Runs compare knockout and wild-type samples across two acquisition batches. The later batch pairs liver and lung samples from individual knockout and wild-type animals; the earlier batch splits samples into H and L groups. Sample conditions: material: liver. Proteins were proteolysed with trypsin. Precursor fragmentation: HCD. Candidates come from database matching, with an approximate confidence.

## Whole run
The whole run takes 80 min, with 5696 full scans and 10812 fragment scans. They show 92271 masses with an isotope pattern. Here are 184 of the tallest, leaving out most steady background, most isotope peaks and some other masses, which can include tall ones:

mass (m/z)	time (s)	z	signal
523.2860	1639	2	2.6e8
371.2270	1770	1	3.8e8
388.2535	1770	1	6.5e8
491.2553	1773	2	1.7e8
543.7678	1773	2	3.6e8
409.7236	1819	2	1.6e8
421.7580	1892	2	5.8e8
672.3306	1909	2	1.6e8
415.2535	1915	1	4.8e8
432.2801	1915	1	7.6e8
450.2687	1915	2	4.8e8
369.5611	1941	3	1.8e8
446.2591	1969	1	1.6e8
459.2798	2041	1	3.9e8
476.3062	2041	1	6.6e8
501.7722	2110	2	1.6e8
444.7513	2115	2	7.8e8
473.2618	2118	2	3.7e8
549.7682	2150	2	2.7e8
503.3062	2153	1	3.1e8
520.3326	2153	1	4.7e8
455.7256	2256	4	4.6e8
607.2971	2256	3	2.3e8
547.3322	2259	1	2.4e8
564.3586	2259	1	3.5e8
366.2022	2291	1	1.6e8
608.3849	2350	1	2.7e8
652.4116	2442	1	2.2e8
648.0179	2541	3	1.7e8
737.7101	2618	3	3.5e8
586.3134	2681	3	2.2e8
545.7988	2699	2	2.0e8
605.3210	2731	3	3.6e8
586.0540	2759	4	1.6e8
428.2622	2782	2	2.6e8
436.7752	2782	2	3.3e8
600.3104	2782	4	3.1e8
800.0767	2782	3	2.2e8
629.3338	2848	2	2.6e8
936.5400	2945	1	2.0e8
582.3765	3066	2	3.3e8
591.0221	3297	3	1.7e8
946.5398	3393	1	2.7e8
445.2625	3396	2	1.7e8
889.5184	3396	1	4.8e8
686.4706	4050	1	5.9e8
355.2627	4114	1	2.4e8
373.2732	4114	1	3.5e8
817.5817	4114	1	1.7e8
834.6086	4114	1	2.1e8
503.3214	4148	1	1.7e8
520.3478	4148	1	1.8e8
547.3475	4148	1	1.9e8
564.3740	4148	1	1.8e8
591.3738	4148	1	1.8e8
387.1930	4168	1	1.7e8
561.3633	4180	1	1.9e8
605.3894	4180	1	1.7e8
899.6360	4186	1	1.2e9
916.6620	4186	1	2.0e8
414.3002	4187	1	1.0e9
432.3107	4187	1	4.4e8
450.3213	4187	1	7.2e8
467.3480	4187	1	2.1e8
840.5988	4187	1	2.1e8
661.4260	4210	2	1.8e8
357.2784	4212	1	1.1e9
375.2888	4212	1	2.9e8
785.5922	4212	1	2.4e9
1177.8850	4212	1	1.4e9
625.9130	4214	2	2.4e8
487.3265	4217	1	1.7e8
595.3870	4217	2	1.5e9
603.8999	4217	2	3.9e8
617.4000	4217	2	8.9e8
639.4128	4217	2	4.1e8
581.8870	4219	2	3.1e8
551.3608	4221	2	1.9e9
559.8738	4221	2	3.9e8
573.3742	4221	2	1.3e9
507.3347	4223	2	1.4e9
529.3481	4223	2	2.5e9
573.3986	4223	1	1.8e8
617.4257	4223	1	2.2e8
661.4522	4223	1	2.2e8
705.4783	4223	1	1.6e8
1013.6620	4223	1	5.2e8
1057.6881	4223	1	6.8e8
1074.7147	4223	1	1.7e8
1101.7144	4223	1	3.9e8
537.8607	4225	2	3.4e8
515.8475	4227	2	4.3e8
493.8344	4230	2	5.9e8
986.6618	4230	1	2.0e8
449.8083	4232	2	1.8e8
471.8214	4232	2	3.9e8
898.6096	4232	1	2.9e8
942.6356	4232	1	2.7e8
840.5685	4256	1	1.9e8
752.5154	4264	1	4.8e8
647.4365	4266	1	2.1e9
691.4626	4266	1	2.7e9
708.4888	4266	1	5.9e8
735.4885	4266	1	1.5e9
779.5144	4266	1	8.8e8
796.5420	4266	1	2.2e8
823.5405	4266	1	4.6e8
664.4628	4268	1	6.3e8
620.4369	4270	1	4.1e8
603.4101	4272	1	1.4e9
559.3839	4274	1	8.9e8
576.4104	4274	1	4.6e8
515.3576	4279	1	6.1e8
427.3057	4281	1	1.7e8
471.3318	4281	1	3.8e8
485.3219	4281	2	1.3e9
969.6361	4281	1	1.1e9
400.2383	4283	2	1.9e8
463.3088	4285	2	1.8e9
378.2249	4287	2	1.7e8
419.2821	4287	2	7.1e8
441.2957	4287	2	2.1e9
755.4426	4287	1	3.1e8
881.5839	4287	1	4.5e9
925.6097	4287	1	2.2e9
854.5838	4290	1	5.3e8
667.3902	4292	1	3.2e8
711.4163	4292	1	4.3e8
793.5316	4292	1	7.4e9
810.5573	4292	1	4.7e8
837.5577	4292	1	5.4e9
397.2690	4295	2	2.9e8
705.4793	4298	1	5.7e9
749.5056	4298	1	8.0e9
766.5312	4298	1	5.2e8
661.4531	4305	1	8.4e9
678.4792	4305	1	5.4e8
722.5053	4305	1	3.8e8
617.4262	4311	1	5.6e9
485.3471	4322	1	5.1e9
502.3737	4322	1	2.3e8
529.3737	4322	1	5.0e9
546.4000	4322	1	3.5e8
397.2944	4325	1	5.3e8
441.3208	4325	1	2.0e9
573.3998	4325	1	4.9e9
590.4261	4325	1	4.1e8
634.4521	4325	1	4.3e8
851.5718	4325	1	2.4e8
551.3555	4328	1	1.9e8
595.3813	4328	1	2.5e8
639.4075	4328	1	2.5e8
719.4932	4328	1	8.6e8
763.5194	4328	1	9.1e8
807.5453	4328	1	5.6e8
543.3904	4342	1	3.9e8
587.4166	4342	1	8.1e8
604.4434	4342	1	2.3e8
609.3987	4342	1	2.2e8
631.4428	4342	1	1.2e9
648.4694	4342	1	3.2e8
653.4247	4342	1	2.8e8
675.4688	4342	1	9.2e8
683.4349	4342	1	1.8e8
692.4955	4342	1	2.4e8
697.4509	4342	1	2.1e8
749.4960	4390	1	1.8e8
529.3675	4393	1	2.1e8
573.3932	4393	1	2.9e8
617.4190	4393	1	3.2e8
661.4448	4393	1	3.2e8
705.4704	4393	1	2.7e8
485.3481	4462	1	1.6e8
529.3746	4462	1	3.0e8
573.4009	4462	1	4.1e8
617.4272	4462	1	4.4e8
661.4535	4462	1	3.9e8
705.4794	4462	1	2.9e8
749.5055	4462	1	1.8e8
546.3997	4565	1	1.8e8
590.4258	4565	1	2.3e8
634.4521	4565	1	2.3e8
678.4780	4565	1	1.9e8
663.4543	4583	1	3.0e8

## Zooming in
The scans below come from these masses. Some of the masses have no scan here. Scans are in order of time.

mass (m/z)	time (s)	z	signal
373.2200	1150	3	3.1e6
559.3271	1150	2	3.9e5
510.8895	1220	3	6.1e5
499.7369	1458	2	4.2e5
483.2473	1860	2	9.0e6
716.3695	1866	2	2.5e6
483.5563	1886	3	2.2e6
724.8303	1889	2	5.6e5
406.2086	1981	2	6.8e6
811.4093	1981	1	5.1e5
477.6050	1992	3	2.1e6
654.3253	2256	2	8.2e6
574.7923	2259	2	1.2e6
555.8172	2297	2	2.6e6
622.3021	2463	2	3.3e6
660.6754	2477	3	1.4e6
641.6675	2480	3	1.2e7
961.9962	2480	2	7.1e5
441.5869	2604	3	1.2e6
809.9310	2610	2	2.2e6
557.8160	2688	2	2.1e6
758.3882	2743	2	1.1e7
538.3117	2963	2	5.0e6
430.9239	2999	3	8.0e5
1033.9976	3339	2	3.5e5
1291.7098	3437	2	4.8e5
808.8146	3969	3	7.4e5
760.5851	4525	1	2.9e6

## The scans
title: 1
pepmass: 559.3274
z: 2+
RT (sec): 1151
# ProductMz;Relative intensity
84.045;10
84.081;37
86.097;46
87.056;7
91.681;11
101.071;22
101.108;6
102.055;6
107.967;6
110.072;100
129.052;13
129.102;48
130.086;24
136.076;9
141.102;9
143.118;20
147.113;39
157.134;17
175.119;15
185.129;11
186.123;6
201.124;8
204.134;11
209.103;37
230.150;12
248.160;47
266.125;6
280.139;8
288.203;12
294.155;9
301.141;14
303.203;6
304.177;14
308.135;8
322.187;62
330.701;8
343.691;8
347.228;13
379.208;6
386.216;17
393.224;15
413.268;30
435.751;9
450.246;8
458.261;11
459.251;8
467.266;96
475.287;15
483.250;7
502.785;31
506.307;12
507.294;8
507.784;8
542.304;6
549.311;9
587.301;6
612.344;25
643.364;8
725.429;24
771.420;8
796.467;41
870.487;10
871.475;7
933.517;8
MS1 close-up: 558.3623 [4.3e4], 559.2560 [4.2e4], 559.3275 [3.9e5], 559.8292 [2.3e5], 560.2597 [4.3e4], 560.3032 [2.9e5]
Proposed peptide: LAHAIHQVTK [firm, 99%]
Annotation:
| m/z | ion |
|---|---|
| 84.045 | immonium Q-NH3 |
| 84.081 | immonium K-NH3 |
| 86.097 | immonium L/I |
| 101.071 | immonium Q |
| 101.108 | immonium K |
| 110.072 | immonium H |
| 129.102 | y1-H2O+ |
| 130.086 | y1-NH3+ |
| 147.113 | y1+ |
| 157.134 | a2+ |
| 185.129 | b2+ |
| 201.124 | int(VT) |
| 209.103 | int(AH) |
| 230.150 | y2-H2O+ |
| 248.160 | y2+ |
| 266.125 | int(HQ) |
| 280.139 | int(AHA) |
| 304.177 | b3-H2O+ |
| 322.187 | b3+ |
| 347.228 | y3+ |
| 379.208 | int(IHQ) |
| 386.216 | b7++ |
| 393.224 | b4+ |
| 435.751 | b8++ |
| 450.246 | int(AIHQ) |
| 458.261 | y4-NH3+ |
| 467.266 | y8++ |
| 475.287 | y4+ |
| 502.785 | y9++ |
| 506.307 | b5+ |
| 612.344 | y5+ |
| 643.364 | b6+ |
| 725.429 | y6+ |
| 771.420 | b7+ |
| 796.467 | y7+ |
| 870.487 | b8+ |
| 933.517 | y8+ |

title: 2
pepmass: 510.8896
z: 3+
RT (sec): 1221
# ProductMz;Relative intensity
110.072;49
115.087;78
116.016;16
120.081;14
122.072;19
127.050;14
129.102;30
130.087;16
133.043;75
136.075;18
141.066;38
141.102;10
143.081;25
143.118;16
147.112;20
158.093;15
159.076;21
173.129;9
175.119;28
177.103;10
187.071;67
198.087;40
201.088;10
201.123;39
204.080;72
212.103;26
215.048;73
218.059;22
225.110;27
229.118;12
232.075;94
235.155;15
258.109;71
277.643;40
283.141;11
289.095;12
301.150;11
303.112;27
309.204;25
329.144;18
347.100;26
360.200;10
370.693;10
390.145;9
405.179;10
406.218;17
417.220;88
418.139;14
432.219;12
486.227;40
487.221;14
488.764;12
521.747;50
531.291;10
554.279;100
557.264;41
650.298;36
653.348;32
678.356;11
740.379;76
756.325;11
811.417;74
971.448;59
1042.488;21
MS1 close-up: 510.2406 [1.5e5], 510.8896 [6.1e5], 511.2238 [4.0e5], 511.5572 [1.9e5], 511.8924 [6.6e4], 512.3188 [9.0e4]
Proposed peptide: AC(cam)GEAAC(cam)ASVHGANR [firm, 99%]
Annotation:
| m/z | ion |
|---|---|
| 110.072 | immonium H |
| 115.087 | int(AA-CO) |
| 133.043 | immonium C(cam) |
| 141.066 | int(AS-H2O) |
| 143.081 | int(AA) |
| 158.093 | y1-NH3+ |
| 159.076 | int(AS) |
| 175.119 | y1+ |
| 187.071 | int(GE) |
| 201.088 | int(EA) |
| 204.080 | a2+ |
| 218.059 | int(C(cam)G) |
| 232.075 | b2+ |
| 258.109 | int(GEA) |
| 277.643 | y5++ |
| 289.095 | b3+ |
| 303.112 | int(AAC(cam)) |
| 329.144 | int(GEAA) |
| 347.100 | int(C(cam)GE) |
| 360.200 | y3+ |
| 370.693 | y7++ |
| 390.145 | a4+ |
| 417.220 | y4+ |
| 418.139 | b4+ |
| 486.227 | y9++ |
| 521.747 | y10++ |
| 554.279 | y5+ |
| 557.264 | y11++ |
| 650.298 | y13++ |
| 653.348 | y6+ |
| 740.379 | y7+ |
| 811.417 | y8+ |
| 971.448 | y9+ |
| 1042.488 | y10+ |

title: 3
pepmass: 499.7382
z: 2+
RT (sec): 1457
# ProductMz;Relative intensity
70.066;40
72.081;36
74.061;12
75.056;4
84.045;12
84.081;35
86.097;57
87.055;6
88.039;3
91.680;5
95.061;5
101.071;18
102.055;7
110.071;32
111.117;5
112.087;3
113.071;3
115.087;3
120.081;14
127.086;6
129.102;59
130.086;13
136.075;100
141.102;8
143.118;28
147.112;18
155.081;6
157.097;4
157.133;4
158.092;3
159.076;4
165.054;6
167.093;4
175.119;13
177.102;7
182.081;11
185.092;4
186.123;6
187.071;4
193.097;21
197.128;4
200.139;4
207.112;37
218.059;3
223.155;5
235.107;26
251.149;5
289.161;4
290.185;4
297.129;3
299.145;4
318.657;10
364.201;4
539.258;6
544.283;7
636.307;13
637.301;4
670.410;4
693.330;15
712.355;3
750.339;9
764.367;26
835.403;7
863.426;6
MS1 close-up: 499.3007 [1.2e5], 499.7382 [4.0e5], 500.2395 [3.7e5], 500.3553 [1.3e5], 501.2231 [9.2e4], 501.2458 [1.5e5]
Proposed peptide: YAAGPSYGGR [firm, 99%]
Annotation:
| m/z | ion |
|---|---|
| 70.066 | immonium P |
| 112.087 | immonium R-NH3 |
| 136.075 | immonium Y |
| 158.092 | y1-NH3+ |
| 175.119 | y1+ |
| 207.112 | a2+ |
| 235.107 | b2+ |
| 289.161 | y3+ |
| 318.657 | y6++ |
| 539.258 | y5+ |
| 636.307 | y6+ |
| 693.330 | y7+ |
| 764.367 | y8+ |
| 835.403 | y9+ |

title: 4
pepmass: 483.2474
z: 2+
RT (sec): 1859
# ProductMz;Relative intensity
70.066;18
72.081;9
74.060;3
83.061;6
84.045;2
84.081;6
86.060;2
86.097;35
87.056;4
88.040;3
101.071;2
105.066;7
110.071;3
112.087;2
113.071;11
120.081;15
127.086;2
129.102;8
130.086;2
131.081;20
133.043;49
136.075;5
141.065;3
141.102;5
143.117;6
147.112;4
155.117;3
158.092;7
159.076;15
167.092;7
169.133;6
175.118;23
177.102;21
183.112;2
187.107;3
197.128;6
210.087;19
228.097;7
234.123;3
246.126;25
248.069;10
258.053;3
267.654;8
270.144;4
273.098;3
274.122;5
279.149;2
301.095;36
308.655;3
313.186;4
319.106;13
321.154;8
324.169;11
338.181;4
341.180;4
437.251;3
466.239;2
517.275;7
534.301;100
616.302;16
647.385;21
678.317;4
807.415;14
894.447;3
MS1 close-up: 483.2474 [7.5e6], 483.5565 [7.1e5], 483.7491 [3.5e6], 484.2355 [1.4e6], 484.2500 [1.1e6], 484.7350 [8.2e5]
Proposed peptide: ASC(cam)LPVYR [firm, 99%]
Annotation:
| m/z | ion |
|---|---|
| 70.066 | immonium P |
| 72.081 | immonium V |
| 86.097 | immonium L/I |
| 112.087 | immonium R-NH3 |
| 131.081 | a2+ |
| 133.043 | immonium C(cam) |
| 136.075 | immonium Y |
| 141.065 | b2-H2O+ |
| 158.092 | y1-NH3+ |
| 159.076 | b2+ |
| 169.133 | int(PV-CO) |
| 175.118 | y1+ |
| 197.128 | int(PV) |
| 246.126 | int(C(cam)L-CO) |
| 248.069 | int(SC(cam)) |
| 267.654 | y4++ |
| 274.122 | int(C(cam)L) |
| 301.095 | b3-H2O+ |
| 319.106 | b3+ |
| 321.154 | y2-NH3+ |
| 338.181 | y2+ |
| 437.251 | y3+ |
| 517.275 | y4-NH3+ |
| 534.301 | y4+ |
| 647.385 | y5+ |
| 807.415 | y6+ |
| 894.447 | y7+ |

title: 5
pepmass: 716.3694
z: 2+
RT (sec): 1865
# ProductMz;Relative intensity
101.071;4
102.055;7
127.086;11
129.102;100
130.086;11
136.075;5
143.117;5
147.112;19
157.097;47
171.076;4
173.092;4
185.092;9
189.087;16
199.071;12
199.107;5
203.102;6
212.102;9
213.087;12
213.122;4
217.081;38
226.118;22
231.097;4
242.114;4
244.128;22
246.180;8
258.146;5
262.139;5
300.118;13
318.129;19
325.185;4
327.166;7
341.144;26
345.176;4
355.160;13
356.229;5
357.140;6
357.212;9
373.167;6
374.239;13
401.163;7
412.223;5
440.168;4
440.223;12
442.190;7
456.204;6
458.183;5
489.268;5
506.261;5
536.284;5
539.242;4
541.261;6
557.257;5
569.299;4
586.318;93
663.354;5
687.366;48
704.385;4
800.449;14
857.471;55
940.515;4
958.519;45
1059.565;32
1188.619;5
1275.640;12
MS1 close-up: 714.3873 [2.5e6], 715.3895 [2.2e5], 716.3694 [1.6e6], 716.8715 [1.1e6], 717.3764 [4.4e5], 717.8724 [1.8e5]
Proposed peptide: GVSETTGLTPDQVK [firm, 99%]
Annotation:
| m/z | ion |
|---|---|
| 101.071 | immonium Q |
| 102.055 | immonium E |
| 129.102 | a2+ |
| 130.086 | y1-NH3+ |
| 147.112 | y1+ |
| 157.097 | b2+ |
| 185.092 | int(PD-CO) |
| 189.087 | int(SE-CO) |
| 199.071 | int(SE-H2O) |
| 199.107 | int(TP) |
| 203.102 | int(TT) |
| 213.087 | int(PD) |
| 217.081 | int(SE) |
| 226.118 | b3-H2O+ |
| 231.097 | int(ET) |
| 244.128 | b3+ |
| 246.180 | y2+ |
| 300.118 | int(SET-H2O) |
| 318.129 | int(SET) |
| 341.144 | int(PDQ) |
| 345.176 | a4+ |
| 355.160 | b4-H2O+ |
| 356.229 | y3-H2O+ |
| 357.212 | y3-NH3+ |
| 373.167 | b4+ |
| 374.239 | y3+ |
| 442.190 | int(TPDQ) |
| 456.204 | b5-H2O+ |
| 489.268 | y4+ |
| 557.257 | b6-H2O+ |
| 586.318 | y5+ |
| 687.366 | y6+ |
| 800.449 | y7+ |
| 857.471 | y8+ |
| 940.515 | y9-H2O+ |
| 958.519 | y9+ |
| 1059.565 | y10+ |
| 1188.619 | y11+ |
| 1275.640 | y12+ |

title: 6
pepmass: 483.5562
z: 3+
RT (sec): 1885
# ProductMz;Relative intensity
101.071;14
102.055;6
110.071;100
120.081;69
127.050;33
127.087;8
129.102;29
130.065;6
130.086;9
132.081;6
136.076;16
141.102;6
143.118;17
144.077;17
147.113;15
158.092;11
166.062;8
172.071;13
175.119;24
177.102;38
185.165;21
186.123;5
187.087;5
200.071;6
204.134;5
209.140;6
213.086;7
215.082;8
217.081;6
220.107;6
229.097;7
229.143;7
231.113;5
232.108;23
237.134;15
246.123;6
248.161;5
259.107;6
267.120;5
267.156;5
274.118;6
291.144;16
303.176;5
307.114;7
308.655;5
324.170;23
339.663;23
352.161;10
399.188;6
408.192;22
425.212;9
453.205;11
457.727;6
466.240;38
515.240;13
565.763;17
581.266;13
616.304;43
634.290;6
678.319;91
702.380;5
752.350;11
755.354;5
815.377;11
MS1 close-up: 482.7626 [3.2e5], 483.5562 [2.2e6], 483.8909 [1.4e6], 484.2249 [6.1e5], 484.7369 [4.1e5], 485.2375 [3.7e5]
Proposed peptide: (cam)-NFTDVHPDYGAR [good, 90%]
Annotation:
| m/z | ion |
|---|---|
| 110.071 | immonium H |
| 120.081 | immonium F |
| 136.076 | immonium Y |
| 144.077 | a1+ |
| 158.092 | y1-NH3+ |
| 172.071 | b1+ |
| 175.119 | y1+ |
| 209.140 | int(VH-CO) |
| 213.086 | int(PD) |
| 217.081 | int(TD) |
| 237.134 | int(VH) |
| 291.144 | a2+ |
| 303.176 | y3+ |
| 339.663 | y6++ |
| 352.161 | int(DVH) |
| 399.188 | y7-H2O++ |
| 408.192 | y7++ |
| 453.205 | int(TDVH) |
| 457.727 | y8++ |
| 466.240 | y4+ |
| 515.240 | y9++ |
| 565.763 | y10++ |
| 581.266 | y5+ |
| 678.319 | y6+ |
| 815.377 | y7+ |

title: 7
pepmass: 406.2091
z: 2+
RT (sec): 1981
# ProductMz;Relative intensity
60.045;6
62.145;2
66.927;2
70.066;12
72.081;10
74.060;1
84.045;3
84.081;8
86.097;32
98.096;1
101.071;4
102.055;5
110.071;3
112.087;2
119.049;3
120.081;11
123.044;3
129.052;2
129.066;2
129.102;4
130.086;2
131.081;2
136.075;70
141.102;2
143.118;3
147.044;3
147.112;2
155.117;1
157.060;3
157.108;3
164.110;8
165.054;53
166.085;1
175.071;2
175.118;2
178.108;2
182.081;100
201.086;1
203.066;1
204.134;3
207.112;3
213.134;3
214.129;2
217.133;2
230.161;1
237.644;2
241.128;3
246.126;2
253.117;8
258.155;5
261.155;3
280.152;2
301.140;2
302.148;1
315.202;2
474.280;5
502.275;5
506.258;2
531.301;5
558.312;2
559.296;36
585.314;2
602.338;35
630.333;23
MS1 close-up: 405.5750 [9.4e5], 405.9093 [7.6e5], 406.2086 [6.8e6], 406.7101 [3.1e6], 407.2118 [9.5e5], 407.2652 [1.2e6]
Proposed peptide: RTPFGAY [good, 90%]
Annotation:
| m/z | ion |
|---|---|
| 70.066 | immonium P |
| 74.060 | immonium T |
| 101.071 | int(GA-CO) |
| 112.087 | immonium R-NH3 |
| 120.081 | immonium F |
| 129.066 | int(GA) |
| 136.075 | immonium Y |
| 182.081 | y1+ |
| 230.161 | a2+ |
| 241.128 | b2-NH3+ |
| 253.117 | y2+ |
| 258.155 | b2+ |
| 280.152 | b5++ |
| 302.148 | int(PFG) |
| 474.280 | a4+ |
| 502.275 | b4+ |
| 531.301 | a5+ |
| 559.296 | b5+ |
| 602.338 | a6+ |
| 630.333 | b6+ |

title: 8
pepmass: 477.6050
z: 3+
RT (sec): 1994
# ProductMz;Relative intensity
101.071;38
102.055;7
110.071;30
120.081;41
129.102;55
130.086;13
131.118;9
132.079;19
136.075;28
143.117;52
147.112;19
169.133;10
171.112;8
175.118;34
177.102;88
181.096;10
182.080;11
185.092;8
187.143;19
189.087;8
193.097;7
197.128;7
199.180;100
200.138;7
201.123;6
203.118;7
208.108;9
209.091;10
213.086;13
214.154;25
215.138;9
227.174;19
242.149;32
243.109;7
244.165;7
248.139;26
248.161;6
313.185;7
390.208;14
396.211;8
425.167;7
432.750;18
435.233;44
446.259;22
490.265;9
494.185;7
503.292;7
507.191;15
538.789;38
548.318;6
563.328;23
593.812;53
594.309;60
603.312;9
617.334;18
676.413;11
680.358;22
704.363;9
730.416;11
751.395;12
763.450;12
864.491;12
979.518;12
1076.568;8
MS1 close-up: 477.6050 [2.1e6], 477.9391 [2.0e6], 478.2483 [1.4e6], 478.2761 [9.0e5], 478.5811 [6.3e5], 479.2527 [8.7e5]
Proposed peptide: LIQPDTSIKPYR [firm, 99%]
Annotation:
| m/z | ion |
|---|---|
| 101.071 | immonium Q |
| 136.075 | immonium Y |
| 175.118 | y1+ |
| 199.180 | a2+ |
| 227.174 | b2+ |
| 432.750 | y7++ |
| 435.233 | y3+ |
| 490.265 | y8++ |
| 538.789 | y9++ |
| 563.328 | y4+ |
| 593.812 | y10-H2O++ |
| 594.309 | y10-NH3++ |
| 676.413 | y5+ |
| 763.450 | y6+ |
| 864.491 | y7+ |
| 979.518 | y8+ |
| 1076.568 | y9+ |

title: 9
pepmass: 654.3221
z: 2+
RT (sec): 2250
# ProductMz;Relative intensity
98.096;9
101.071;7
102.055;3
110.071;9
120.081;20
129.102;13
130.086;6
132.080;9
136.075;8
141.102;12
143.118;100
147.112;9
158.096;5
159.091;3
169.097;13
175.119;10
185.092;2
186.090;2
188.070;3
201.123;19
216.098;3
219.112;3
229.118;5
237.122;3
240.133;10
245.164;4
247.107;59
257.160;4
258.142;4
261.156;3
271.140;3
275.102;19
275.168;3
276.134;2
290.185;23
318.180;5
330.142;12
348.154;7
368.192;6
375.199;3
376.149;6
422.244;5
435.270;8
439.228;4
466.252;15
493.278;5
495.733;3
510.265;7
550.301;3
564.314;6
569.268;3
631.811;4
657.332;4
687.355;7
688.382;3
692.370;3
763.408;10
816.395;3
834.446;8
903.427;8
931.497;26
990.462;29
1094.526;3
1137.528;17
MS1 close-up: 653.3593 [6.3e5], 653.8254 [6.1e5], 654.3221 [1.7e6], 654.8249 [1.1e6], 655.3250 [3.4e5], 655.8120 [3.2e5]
Proposed peptide: (cam)-IFSSEHDIFR [good, 85%]; or anything else [speculative, 15%]
Annotation:
| m/z | ion |
|---|---|
| 102.055 | immonium E |
| 110.071 | immonium H |
| 120.081 | immonium F |
| 143.118 | a1+ |
| 175.119 | y1+ |
| 290.185 | a2+ |
| 318.180 | b2+ |
| 435.270 | y3+ |
| 495.733 | y8++ |
| 550.301 | y4+ |
| 569.268 | y9++ |
| 687.355 | y5+ |
| 816.395 | y6+ |
| 903.427 | y7+ |
| 990.462 | y8+ |
| 1137.528 | y9+ |

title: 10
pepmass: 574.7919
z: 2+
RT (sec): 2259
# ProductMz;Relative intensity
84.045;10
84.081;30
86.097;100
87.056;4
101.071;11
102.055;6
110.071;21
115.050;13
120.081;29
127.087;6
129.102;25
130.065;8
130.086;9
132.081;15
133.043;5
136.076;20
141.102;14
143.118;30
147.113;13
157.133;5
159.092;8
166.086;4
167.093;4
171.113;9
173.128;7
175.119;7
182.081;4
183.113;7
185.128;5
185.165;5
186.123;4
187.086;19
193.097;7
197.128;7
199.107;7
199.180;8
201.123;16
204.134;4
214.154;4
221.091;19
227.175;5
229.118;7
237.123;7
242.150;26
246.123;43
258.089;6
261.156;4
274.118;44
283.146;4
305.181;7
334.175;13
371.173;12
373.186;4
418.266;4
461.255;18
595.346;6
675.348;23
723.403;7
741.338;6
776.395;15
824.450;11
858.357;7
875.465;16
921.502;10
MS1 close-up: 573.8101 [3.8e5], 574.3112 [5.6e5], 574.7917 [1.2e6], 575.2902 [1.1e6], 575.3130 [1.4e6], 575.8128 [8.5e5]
Proposed peptide: SWVTPC(cam)ISAK [firm, 99%]
Annotation:
| m/z | ion |
|---|---|
| 84.081 | immonium K-NH3 |
| 86.097 | immonium L/I |
| 129.102 | y1-H2O+ |
| 130.086 | y1-NH3+ |
| 133.043 | immonium C(cam) |
| 147.113 | y1+ |
| 159.092 | immonium W |
| 201.123 | y2-NH3+ |
| 246.123 | a2+ |
| 274.118 | b2+ |
| 305.181 | y3+ |
| 371.173 | int(PC(cam)I) |
| 373.186 | b3+ |
| 418.266 | y4+ |
| 675.348 | y6+ |
| 776.395 | y7+ |
| 875.465 | y8+ |

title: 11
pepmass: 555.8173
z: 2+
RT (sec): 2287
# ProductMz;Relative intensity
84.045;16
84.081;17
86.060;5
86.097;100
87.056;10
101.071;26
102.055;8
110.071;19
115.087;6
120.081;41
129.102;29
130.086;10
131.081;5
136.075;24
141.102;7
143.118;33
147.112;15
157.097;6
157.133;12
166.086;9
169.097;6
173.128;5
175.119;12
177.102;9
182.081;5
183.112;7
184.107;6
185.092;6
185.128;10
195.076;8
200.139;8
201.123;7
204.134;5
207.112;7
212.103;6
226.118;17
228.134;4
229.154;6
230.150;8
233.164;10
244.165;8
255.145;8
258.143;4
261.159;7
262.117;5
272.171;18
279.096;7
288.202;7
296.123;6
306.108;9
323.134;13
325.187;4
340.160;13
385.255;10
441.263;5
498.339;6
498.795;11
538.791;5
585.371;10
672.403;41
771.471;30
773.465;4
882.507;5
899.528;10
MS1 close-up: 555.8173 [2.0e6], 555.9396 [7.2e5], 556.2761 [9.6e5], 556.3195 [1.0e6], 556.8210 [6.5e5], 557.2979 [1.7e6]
Proposed peptide: NPQVSSLLPR [firm, 99%]
Annotation:
| m/z | ion |
|---|---|
| 84.045 | immonium Q-NH3 |
| 86.097 | immonium L/I |
| 87.056 | a1+ |
| 101.071 | immonium Q |
| 173.128 | int(SL-CO) |
| 175.119 | y1+ |
| 183.112 | int(SL-H2O) |
| 184.107 | a2+ |
| 195.076 | b2-NH3+ |
| 200.139 | int(QV-CO) |
| 201.123 | int(SL) |
| 212.103 | b2+ |
| 226.118 | int(PQ) |
| 228.134 | int(QV) |
| 255.145 | y2-NH3+ |
| 272.171 | y2+ |
| 323.134 | b3-NH3+ |
| 325.187 | int(PQV) |
| 340.160 | b3+ |
| 385.255 | y3+ |
| 441.263 | y8-H2O++ |
| 498.339 | y4+ |
| 498.795 | y9++ |
| 585.371 | y5+ |
| 672.403 | y6+ |
| 771.471 | y7+ |
| 882.507 | y8-NH3+ |
| 899.528 | y8+ |

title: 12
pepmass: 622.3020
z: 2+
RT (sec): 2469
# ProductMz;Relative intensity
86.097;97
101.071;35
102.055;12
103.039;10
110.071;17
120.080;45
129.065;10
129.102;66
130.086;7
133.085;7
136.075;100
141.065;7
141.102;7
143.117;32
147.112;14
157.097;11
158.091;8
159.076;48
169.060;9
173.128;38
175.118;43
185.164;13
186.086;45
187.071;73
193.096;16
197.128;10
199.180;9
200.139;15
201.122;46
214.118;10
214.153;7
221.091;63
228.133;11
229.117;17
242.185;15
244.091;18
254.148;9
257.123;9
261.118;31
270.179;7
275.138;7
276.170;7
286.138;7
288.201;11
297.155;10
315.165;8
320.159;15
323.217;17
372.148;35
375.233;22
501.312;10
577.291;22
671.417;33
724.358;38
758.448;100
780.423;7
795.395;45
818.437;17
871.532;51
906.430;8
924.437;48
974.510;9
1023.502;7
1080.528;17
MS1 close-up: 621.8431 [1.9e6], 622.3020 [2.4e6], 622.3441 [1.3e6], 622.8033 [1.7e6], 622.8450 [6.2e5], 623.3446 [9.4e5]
Proposed peptide: YGVEAFSDSLR [firm, 99%]
Annotation:
| m/z | ion |
|---|---|
| 86.097 | immonium L/I |
| 102.055 | immonium E |
| 120.080 | immonium F |
| 136.075 | immonium Y |
| 158.091 | y1-NH3+ |
| 175.118 | y1+ |
| 193.096 | a2+ |
| 221.091 | b2+ |
| 286.138 | int(GVE) |
| 288.201 | y2+ |
| 320.159 | b3+ |
| 375.233 | y3+ |
| 577.291 | y5+ |
| 724.358 | y6+ |
| 795.395 | y7+ |
| 906.430 | y8-H2O+ |
| 924.437 | y8+ |
| 1023.502 | y9+ |
| 1080.528 | y10+ |

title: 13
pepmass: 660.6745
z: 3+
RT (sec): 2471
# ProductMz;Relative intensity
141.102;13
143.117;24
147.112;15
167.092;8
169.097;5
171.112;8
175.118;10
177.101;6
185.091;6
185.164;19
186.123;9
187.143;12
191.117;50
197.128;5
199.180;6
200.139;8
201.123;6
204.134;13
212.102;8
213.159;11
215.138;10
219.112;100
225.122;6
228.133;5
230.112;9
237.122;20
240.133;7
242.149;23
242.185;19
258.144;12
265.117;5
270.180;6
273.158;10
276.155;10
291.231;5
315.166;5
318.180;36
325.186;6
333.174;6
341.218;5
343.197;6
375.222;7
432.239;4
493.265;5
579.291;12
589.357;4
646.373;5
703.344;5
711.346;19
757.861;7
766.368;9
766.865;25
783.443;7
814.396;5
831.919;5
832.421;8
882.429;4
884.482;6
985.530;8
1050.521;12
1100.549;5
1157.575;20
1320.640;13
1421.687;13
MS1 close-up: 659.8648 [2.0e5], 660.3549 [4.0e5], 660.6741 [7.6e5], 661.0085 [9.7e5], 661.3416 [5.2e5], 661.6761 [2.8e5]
Proposed peptide: FAVLQTYGDTTH(cam)TLVEK [fair, 65%]; or anything else [speculative, 35%]
Annotation:
| m/z | ion |
|---|---|
| 143.117 | int(AV-CO) |
| 147.112 | y1+ |
| 171.112 | int(AV) |
| 185.164 | int(VL-CO) |
| 187.143 | int(TL-CO) |
| 191.117 | a2+ |
| 197.128 | int(TL-H2O) |
| 212.102 | int(QT-H2O) |
| 213.159 | int(VL) |
| 215.138 | int(TL) |
| 219.112 | b2+ |
| 230.112 | int(QT) |
| 237.122 | int(TY-CO) |
| 242.149 | int(LQ) |
| 258.144 | y2-H2O+ |
| 265.117 | int(TY) |
| 276.155 | y2+ |
| 318.180 | b3+ |
| 325.186 | int(LQT-H2O) |
| 341.218 | int(VLQ) |
| 343.197 | int(LQT) |
| 375.222 | y3+ |
| 493.265 | y8++ |
| 579.291 | y10++ |
| 589.357 | y5+ |
| 711.346 | y12++ |
| 766.368 | y13-H2O++ |
| 766.865 | y13-NH3++ |
| 831.919 | y14++ |
| 832.421 | y14++ isotope |
| 884.482 | y7+ |
| 985.530 | y8+ |
| 1100.549 | y9+ |
| 1157.575 | y10+ |
| 1320.640 | y11+ |
| 1421.687 | y12+ |

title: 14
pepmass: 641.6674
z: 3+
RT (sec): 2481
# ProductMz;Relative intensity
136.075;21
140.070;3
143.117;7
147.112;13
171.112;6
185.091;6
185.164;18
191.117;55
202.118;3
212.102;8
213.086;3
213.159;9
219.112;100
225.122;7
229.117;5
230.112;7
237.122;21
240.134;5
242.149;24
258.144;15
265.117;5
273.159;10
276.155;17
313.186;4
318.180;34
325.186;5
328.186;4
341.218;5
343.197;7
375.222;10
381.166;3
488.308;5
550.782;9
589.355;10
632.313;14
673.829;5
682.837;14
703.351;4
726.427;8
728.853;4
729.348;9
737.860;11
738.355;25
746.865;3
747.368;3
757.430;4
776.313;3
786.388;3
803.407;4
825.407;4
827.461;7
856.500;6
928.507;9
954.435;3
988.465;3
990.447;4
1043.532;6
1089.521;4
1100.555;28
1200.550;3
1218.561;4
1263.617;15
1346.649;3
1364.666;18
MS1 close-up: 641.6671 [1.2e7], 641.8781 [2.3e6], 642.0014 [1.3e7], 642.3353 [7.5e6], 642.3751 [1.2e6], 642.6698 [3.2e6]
Proposed peptide: FAVLQTYGDTTHTLVEK [firm, 99%]
Annotation:
| m/z | ion |
|---|---|
| 136.075 | immonium Y |
| 143.117 | int(AV-CO) |
| 147.112 | y1+ |
| 171.112 | int(AV) |
| 185.164 | int(VL-CO) |
| 191.117 | a2+ |
| 202.118 | int(QT-CO) |
| 212.102 | int(QT-H2O) |
| 213.159 | int(VL) |
| 219.112 | b2+ |
| 229.117 | int(VE) |
| 230.112 | int(QT) |
| 237.122 | int(TY-CO) |
| 242.149 | int(LQ) |
| 258.144 | y2-H2O+ |
| 265.117 | int(TY) |
| 276.155 | y2+ |
| 318.180 | b3+ |
| 325.186 | int(LQT-H2O) |
| 341.218 | int(VLQ) |
| 343.197 | int(LQT) |
| 375.222 | y3+ |
| 488.308 | y4+ |
| 550.782 | y10++ |
| 589.355 | y5+ |
| 632.313 | y11++ |
| 673.829 | y12-H2O++ |
| 682.837 | y12++ |
| 737.860 | y13-H2O++ |
| 738.355 | y13-NH3++ |
| 746.865 | y13++ |
| 747.368 | y13++ isotope |
| 803.407 | y14++ |
| 827.461 | y7+ |
| 928.507 | y8+ |
| 1043.532 | y9+ |
| 1100.555 | y10+ |
| 1263.617 | y11+ |
| 1346.649 | y12-H2O+ |
| 1364.666 | y12+ |

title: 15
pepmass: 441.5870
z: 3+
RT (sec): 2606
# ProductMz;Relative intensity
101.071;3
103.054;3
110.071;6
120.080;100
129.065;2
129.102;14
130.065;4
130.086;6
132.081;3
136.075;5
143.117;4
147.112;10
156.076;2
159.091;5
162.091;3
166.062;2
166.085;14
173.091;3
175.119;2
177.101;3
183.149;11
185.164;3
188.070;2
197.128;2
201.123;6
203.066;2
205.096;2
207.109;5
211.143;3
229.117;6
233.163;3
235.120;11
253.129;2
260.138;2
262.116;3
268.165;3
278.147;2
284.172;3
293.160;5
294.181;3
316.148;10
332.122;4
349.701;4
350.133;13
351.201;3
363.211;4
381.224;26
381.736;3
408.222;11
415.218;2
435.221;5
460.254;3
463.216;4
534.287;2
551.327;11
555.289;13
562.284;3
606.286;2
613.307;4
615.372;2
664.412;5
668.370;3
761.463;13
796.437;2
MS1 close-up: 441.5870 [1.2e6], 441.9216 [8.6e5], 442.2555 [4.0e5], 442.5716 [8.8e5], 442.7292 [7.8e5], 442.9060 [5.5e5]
Proposed peptide: FSDLVPIGLPHK [firm, 99%]
Annotation:
| m/z | ion |
|---|---|
| 110.071 | immonium H |
| 120.080 | immonium F |
| 129.102 | y1-H2O+ |
| 130.086 | y1-NH3+ |
| 147.112 | y1+ |
| 183.149 | int(PI-CO) |
| 197.128 | int(VP) |
| 201.123 | int(DL-CO) |
| 203.066 | int(SD) |
| 207.109 | a2+ |
| 211.143 | int(PI) |
| 229.117 | int(DL) |
| 235.120 | int(PH) |
| 268.165 | int(PIG) |
| 284.172 | y2+ |
| 316.148 | int(SDL) |
| 332.122 | b3-H2O+ |
| 350.133 | b3+ |
| 363.211 | y3-H2O+ |
| 381.224 | y3+ |
| 415.218 | int(SDLV) |
| 435.221 | a4+ |
| 463.216 | b4+ |
| 534.287 | a5+ |
| 551.327 | y5+ |
| 562.284 | b5+ |
| 664.412 | y6+ |
| 761.463 | y7+ |

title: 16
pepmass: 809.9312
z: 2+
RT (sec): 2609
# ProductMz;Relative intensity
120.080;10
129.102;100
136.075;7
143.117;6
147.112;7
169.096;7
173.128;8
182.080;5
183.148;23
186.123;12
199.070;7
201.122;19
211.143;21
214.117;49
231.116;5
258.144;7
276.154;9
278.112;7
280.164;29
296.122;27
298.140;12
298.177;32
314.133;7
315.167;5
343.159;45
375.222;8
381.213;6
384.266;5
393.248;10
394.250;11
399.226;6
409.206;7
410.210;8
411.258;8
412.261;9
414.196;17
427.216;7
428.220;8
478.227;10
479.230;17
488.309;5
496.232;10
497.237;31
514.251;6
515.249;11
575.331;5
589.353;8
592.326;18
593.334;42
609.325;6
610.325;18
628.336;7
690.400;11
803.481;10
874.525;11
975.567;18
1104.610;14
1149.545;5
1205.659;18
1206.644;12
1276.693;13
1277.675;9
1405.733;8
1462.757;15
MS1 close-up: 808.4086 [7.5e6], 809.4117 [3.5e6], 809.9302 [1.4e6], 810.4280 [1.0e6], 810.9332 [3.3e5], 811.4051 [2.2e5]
Proposed peptide: (cam)-VGEATETALTTLVEK [good, 85%]; or anything else [speculative, 15%]
Annotation:
| m/z | ion |
|---|---|
| 129.102 | a1+ |
| 147.112 | y1+ |
| 186.123 | a2+ |
| 214.117 | b2+ |
| 258.144 | y2-H2O+ |
| 276.154 | y2+ |
| 315.167 | a3+ |
| 343.159 | b3+ |
| 375.222 | y3+ |
| 414.196 | b4+ |
| 488.309 | y4+ |
| 497.237 | b5-H2O+ |
| 589.353 | y5+ |
| 690.400 | y6+ |
| 803.481 | y7+ |
| 874.525 | y8+ |
| 975.567 | y9+ |
| 1104.610 | y10+ |
| 1205.659 | y11+ |
| 1276.693 | y12+ |
| 1405.733 | y13+ |
| 1462.757 | y14+ |

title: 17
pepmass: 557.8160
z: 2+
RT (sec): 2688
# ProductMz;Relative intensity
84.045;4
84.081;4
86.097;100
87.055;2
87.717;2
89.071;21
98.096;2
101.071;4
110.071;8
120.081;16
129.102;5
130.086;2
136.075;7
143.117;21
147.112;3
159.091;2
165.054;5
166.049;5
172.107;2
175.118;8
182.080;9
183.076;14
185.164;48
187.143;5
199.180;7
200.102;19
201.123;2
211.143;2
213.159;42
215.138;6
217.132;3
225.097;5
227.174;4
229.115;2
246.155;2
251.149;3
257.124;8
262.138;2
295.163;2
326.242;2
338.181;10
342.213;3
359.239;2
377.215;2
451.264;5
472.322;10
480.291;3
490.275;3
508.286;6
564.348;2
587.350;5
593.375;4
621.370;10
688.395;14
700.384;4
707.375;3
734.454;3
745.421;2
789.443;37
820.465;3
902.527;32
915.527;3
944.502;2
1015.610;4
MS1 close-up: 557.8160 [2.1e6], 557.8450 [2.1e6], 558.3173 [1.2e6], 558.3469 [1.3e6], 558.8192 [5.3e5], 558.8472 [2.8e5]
Proposed peptide: AQGLISHIIY [fair, 70%]; or anything else [speculative, 30%]
Annotation:
| m/z | ion |
|---|---|
| 84.045 | immonium Q-NH3 |
| 86.097 | immonium L/I |
| 101.071 | immonium Q |
| 110.071 | immonium H |
| 136.075 | immonium Y |
| 172.107 | a2+ |
| 182.080 | y1+ |
| 183.076 | b2-NH3+ |
| 200.102 | b2+ |
| 257.124 | b3+ |
| 295.163 | y2+ |
| 338.181 | int(ISH) |
| 451.264 | int(LISH) |
| 707.375 | b7+ |
| 745.421 | y6+ |
| 820.465 | b8+ |
| 915.527 | y8+ |

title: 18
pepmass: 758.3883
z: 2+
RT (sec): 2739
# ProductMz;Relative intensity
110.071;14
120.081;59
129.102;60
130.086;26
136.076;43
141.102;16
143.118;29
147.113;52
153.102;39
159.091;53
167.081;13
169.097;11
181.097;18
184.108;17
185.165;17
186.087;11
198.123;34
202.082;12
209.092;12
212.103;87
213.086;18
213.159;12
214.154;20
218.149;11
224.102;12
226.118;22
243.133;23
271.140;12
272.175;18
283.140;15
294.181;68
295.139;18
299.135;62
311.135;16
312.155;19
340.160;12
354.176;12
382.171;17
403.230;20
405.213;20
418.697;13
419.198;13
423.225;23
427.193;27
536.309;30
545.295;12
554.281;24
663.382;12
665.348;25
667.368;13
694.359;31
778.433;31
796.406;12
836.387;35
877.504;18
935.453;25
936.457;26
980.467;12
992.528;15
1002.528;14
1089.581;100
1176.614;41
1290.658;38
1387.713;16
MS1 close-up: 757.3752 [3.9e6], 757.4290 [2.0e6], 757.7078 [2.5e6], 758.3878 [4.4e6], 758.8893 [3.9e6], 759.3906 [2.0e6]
Proposed peptide: (cam)-APNSPDVLEIEFK [fair, 75%]; or anything else [speculative, 25%]
Annotation:
| m/z | ion |
|---|---|
| 120.081 | immonium F |
| 129.102 | y1-H2O+ |
| 130.086 | y1-NH3+ |
| 147.113 | y1+ |
| 184.108 | int(PN-CO) |
| 185.165 | int(VL-CO) |
| 198.123 | a2+ |
| 202.082 | int(NS) |
| 212.103 | int(PN) |
| 213.086 | int(PD) |
| 213.159 | int(VL) |
| 226.118 | b2+ |
| 243.133 | int(LE) |
| 294.181 | y2+ |
| 299.135 | int(PNS) |
| 312.155 | int(PDV) |
| 340.160 | b3+ |
| 405.213 | y3-H2O+ |
| 423.225 | y3+ |
| 427.193 | b4+ |
| 536.309 | y4+ |
| 545.295 | y9++ |
| 554.281 | int(PDVLE) |
| 665.348 | y5+ |
| 667.368 | int(PDVLEI) |
| 694.359 | y12++ |
| 778.433 | y6+ |
| 877.504 | y7+ |
| 980.467 | b9+ |
| 992.528 | y8+ |
| 1089.581 | y9+ |
| 1176.614 | y10+ |
| 1290.658 | y11+ |
| 1387.713 | y12+ |

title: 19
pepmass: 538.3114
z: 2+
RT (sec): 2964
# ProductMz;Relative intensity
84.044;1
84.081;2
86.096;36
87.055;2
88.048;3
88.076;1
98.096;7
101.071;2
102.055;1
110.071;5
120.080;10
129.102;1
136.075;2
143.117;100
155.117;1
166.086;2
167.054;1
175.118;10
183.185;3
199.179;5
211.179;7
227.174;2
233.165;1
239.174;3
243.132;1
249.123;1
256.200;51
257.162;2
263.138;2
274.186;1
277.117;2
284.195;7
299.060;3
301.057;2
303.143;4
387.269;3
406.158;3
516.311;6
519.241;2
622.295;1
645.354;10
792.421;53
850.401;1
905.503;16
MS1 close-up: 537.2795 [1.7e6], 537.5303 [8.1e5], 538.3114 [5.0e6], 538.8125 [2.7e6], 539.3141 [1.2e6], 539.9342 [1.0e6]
Proposed peptide: (cam)-LLFEELVR [good, 90%]
Annotation:
| m/z | ion |
|---|---|
| 84.044 | immonium E-H2O |
| 86.096 | immonium L/I |
| 102.055 | immonium E |
| 120.080 | immonium F |
| 143.117 | a1+ |
| 175.118 | y1+ |
| 243.132 | int(EL) |
| 249.123 | int(FE-CO) |
| 256.200 | a2+ |
| 257.162 | y2-NH3+ |
| 274.186 | y2+ |
| 277.117 | int(FE) |
| 284.195 | b2+ |
| 387.269 | y3+ |
| 406.158 | int(FEE) |
| 516.311 | y4+ |
| 519.241 | int(LFEE) |
| 645.354 | y5+ |
| 792.421 | y6+ |
| 905.503 | y7+ |

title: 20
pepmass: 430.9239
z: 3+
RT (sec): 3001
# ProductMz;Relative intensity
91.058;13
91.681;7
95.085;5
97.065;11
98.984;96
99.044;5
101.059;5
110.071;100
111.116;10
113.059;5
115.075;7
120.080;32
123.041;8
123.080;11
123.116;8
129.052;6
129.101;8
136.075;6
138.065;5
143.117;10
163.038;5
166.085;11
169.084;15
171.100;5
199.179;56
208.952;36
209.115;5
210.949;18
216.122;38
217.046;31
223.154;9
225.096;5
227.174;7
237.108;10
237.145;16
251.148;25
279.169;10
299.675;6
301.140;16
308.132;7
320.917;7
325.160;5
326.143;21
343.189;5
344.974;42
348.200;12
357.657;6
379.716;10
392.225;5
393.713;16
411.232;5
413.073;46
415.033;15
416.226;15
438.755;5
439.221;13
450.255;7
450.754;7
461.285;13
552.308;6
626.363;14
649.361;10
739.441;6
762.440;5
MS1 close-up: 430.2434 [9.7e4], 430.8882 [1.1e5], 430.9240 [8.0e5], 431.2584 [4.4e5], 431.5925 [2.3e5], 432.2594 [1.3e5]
Proposed peptide: LITSHLPIHLF [good, 95%]
Annotation:
| m/z | ion |
|---|---|
| 110.071 | immonium H |
| 120.080 | immonium F |
| 166.085 | y1+ |
| 199.179 | a2+ |
| 227.174 | b2+ |
| 279.169 | y2+ |
| 308.132 | int(TSH-H2O) |
| 326.143 | int(TSH) |
| 348.200 | int(HLP) |
| 416.226 | y3+ |
| 438.755 | y7++ |
| 461.285 | int(HLPI) |
| 552.308 | b5+ |
| 626.363 | y5+ |
| 739.441 | y6+ |
| 762.440 | b7+ |

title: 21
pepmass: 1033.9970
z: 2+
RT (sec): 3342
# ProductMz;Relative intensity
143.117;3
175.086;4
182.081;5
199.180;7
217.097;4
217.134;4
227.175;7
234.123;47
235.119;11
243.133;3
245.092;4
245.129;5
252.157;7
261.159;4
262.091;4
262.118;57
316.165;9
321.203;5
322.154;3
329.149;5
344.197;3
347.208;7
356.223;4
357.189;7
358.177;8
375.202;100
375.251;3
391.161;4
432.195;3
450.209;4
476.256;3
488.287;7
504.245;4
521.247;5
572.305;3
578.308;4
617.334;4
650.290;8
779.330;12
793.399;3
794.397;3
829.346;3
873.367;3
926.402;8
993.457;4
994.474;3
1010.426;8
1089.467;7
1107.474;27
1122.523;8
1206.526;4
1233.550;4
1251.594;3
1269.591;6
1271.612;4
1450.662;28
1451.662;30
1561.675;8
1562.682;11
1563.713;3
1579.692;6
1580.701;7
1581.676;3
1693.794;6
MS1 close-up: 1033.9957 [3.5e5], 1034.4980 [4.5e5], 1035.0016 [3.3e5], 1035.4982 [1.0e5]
Proposed peptide: NFLIEPFVPHSQAEEFY [firm, 99%]
Annotation:
| m/z | ion |
|---|---|
| 182.081 | y1+ |
| 199.180 | int(LI-CO) |
| 217.134 | int(PF-CO) |
| 227.175 | int(LI) |
| 234.123 | a2+ |
| 235.119 | int(PH) |
| 243.133 | int(IE) |
| 245.092 | b2-NH3+ |
| 245.129 | int(PF) |
| 261.159 | int(FL) |
| 262.118 | b2+ |
| 329.149 | y2+ |
| 344.197 | int(PFV) |
| 347.208 | a3+ |
| 357.189 | b3-H2O+ |
| 358.177 | b3-NH3+ |
| 375.202 | b3+ |
| 450.209 | int(PHSQ) |
| 488.287 | b4+ |
| 521.247 | int(PHSQA) |
| 578.308 | int(PFVPH) |
| 617.334 | b5+ |
| 650.290 | int(PHSQAE) |
| 873.367 | y7+ |
| 1010.426 | y8+ |
| 1089.467 | y9-H2O+ |
| 1107.474 | y9+ |
| 1206.526 | y10+ |
| 1450.662 | y12+ |
| 1451.662 | y12+ isotope |
| 1561.675 | y13-H2O+ |
| 1562.682 | y13-NH3+ |
| 1579.692 | y13+ |
| 1580.701 | y13+ isotope |

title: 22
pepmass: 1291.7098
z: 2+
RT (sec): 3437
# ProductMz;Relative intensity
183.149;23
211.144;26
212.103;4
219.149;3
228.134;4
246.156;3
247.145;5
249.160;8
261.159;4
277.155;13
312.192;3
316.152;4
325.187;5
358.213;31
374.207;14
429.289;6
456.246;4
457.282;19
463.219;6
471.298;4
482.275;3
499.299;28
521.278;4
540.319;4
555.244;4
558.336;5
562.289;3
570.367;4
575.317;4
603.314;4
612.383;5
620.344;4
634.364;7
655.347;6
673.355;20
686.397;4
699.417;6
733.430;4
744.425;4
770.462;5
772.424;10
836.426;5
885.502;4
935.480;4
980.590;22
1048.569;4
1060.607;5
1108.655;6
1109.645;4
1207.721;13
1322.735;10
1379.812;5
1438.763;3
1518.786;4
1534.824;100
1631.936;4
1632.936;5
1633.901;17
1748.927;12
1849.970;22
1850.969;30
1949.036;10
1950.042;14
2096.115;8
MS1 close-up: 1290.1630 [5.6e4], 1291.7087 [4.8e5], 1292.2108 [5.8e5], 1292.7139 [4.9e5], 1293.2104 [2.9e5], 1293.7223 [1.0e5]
Proposed peptide: IYPIFVTDVPDDVQPIASLPGVAR [good, 90%]
Annotation:
| m/z | ion |
|---|---|
| 183.149 | int(PI-CO) |
| 211.144 | int(PI) |
| 219.149 | int(FV-CO) |
| 228.134 | int(VQ) |
| 246.156 | y2+ |
| 247.145 | int(FV) |
| 249.160 | a2+ |
| 261.159 | int(IF) |
| 277.155 | b2+ |
| 316.152 | int(VTD) |
| 325.187 | int(VQP) |
| 358.213 | int(PIF) |
| 374.207 | b3+ |
| 457.282 | int(PIFV) |
| 463.219 | int(FVTD) |
| 482.275 | y5-NH3+ |
| 499.299 | y5+ |
| 521.278 | int(YPIF) |
| 555.244 | int(PDDVQ) |
| 612.383 | y6+ |
| 634.364 | b5+ |
| 673.355 | int(PIFVTD) |
| 699.417 | y7+ |
| 733.430 | b6+ |
| 770.462 | y8+ |
| 980.590 | y10+ |
| 1048.569 | b9+ |
| 1108.655 | y11+ |
| 1207.721 | y12+ |
| 1322.735 | y13+ |
| 1534.824 | y15+ |
| 1633.901 | y16+ |
| 1748.927 | y17+ |
| 1849.970 | y18+ |
| 1850.969 | y18+ isotope |
| 1949.036 | y19+ |
| 1950.042 | y19+ isotope |
| 2096.115 | y20+ |

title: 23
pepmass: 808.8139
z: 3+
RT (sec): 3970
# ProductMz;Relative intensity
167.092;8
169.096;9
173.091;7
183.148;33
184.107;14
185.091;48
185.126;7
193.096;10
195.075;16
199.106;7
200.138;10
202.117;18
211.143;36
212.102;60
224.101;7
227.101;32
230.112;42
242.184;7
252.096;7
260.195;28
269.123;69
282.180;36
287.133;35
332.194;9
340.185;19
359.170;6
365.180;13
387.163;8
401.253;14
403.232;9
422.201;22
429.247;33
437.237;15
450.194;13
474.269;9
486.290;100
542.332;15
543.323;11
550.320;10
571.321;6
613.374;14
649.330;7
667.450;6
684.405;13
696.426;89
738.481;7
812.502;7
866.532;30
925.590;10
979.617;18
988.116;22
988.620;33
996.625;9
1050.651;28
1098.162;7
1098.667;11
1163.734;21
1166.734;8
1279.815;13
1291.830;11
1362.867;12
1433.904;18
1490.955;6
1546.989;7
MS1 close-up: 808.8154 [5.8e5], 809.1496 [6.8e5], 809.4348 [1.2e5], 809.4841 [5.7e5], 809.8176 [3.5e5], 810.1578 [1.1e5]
Proposed peptide: (cam)-ATGYPLAFIAAKIALGIPLPEIK [fair, 75%]; or anything else [speculative, 25%]
Annotation:
| m/z | ion |
|---|---|
| 183.148 | int(PL-CO) |
| 185.126 | int(LA) |
| 199.106 | int(PE-CO) |
| 200.138 | int(AK) |
| 202.117 | a2+ |
| 211.143 | int(PL) |
| 212.102 | b2-H2O+ |
| 227.101 | int(PE) |
| 230.112 | b2+ |
| 242.184 | y2-H2O+ |
| 260.195 | y2+ |
| 269.123 | b3-H2O+ |
| 282.180 | int(PLA) |
| 287.133 | b3+ |
| 332.194 | int(LAF) |
| 340.185 | int(LPE) |
| 403.232 | int(AFIA) |
| 422.201 | a4+ |
| 429.247 | int(PLAF) |
| 437.237 | int(PLPE) |
| 450.194 | b4+ |
| 486.290 | y4+ |
| 542.332 | int(PLAFI) |
| 550.320 | int(PLPEI) |
| 696.426 | y6+ |
| 866.532 | y8+ |
| 979.617 | y9+ |
| 988.116 | y19++ |
| 988.620 | y19++ isotope |
| 1050.651 | y10+ |
| 1098.162 | y21++ |
| 1098.667 | y21++ isotope |
| 1163.734 | y11+ |
| 1291.830 | y12+ |
| 1362.867 | y13+ |
| 1433.904 | y14+ |
| 1546.989 | y15+ |

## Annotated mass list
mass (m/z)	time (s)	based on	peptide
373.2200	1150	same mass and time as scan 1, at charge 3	LAHAIHQVTK
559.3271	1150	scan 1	LAHAIHQVTK
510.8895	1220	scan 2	AC(cam)GEAAC(cam)ASVHGANR
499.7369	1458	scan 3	YAAGPSYGGR
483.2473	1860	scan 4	ASC(cam)LPVYR
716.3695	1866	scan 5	GVSETTGLTPDQVK
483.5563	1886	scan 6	(cam)-NFTDVHPDYGAR
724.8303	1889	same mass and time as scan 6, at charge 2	(cam)-NFTDVHPDYGAR
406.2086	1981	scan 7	RTPFGAY
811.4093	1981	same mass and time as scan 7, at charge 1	RTPFGAY
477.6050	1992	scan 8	LIQPDTSIKPYR
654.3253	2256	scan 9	(cam)-IFSSEHDIFR
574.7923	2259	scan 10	SWVTPC(cam)ISAK
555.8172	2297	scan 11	NPQVSSLLPR
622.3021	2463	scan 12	YGVEAFSDSLR
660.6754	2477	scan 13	FAVLQTYGDTTH(cam)TLVEK (uncertain)
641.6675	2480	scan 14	FAVLQTYGDTTHTLVEK
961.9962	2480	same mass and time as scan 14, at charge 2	FAVLQTYGDTTHTLVEK
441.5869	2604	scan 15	FSDLVPIGLPHK
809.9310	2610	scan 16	(cam)-VGEATETALTTLVEK
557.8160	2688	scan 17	AQGLISHIIY (uncertain)
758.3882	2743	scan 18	(cam)-APNSPDVLEIEFK (uncertain)
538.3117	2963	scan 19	(cam)-LLFEELVR
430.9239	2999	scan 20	LITSHLPIHLF
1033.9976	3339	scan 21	NFLIEPFVPHSQAEEFY
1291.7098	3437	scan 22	IYPIFVTDVPDDVQPIASLPGVAR
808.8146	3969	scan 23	(cam)-ATGYPLAFIAAKIALGIPLPEIK (uncertain)
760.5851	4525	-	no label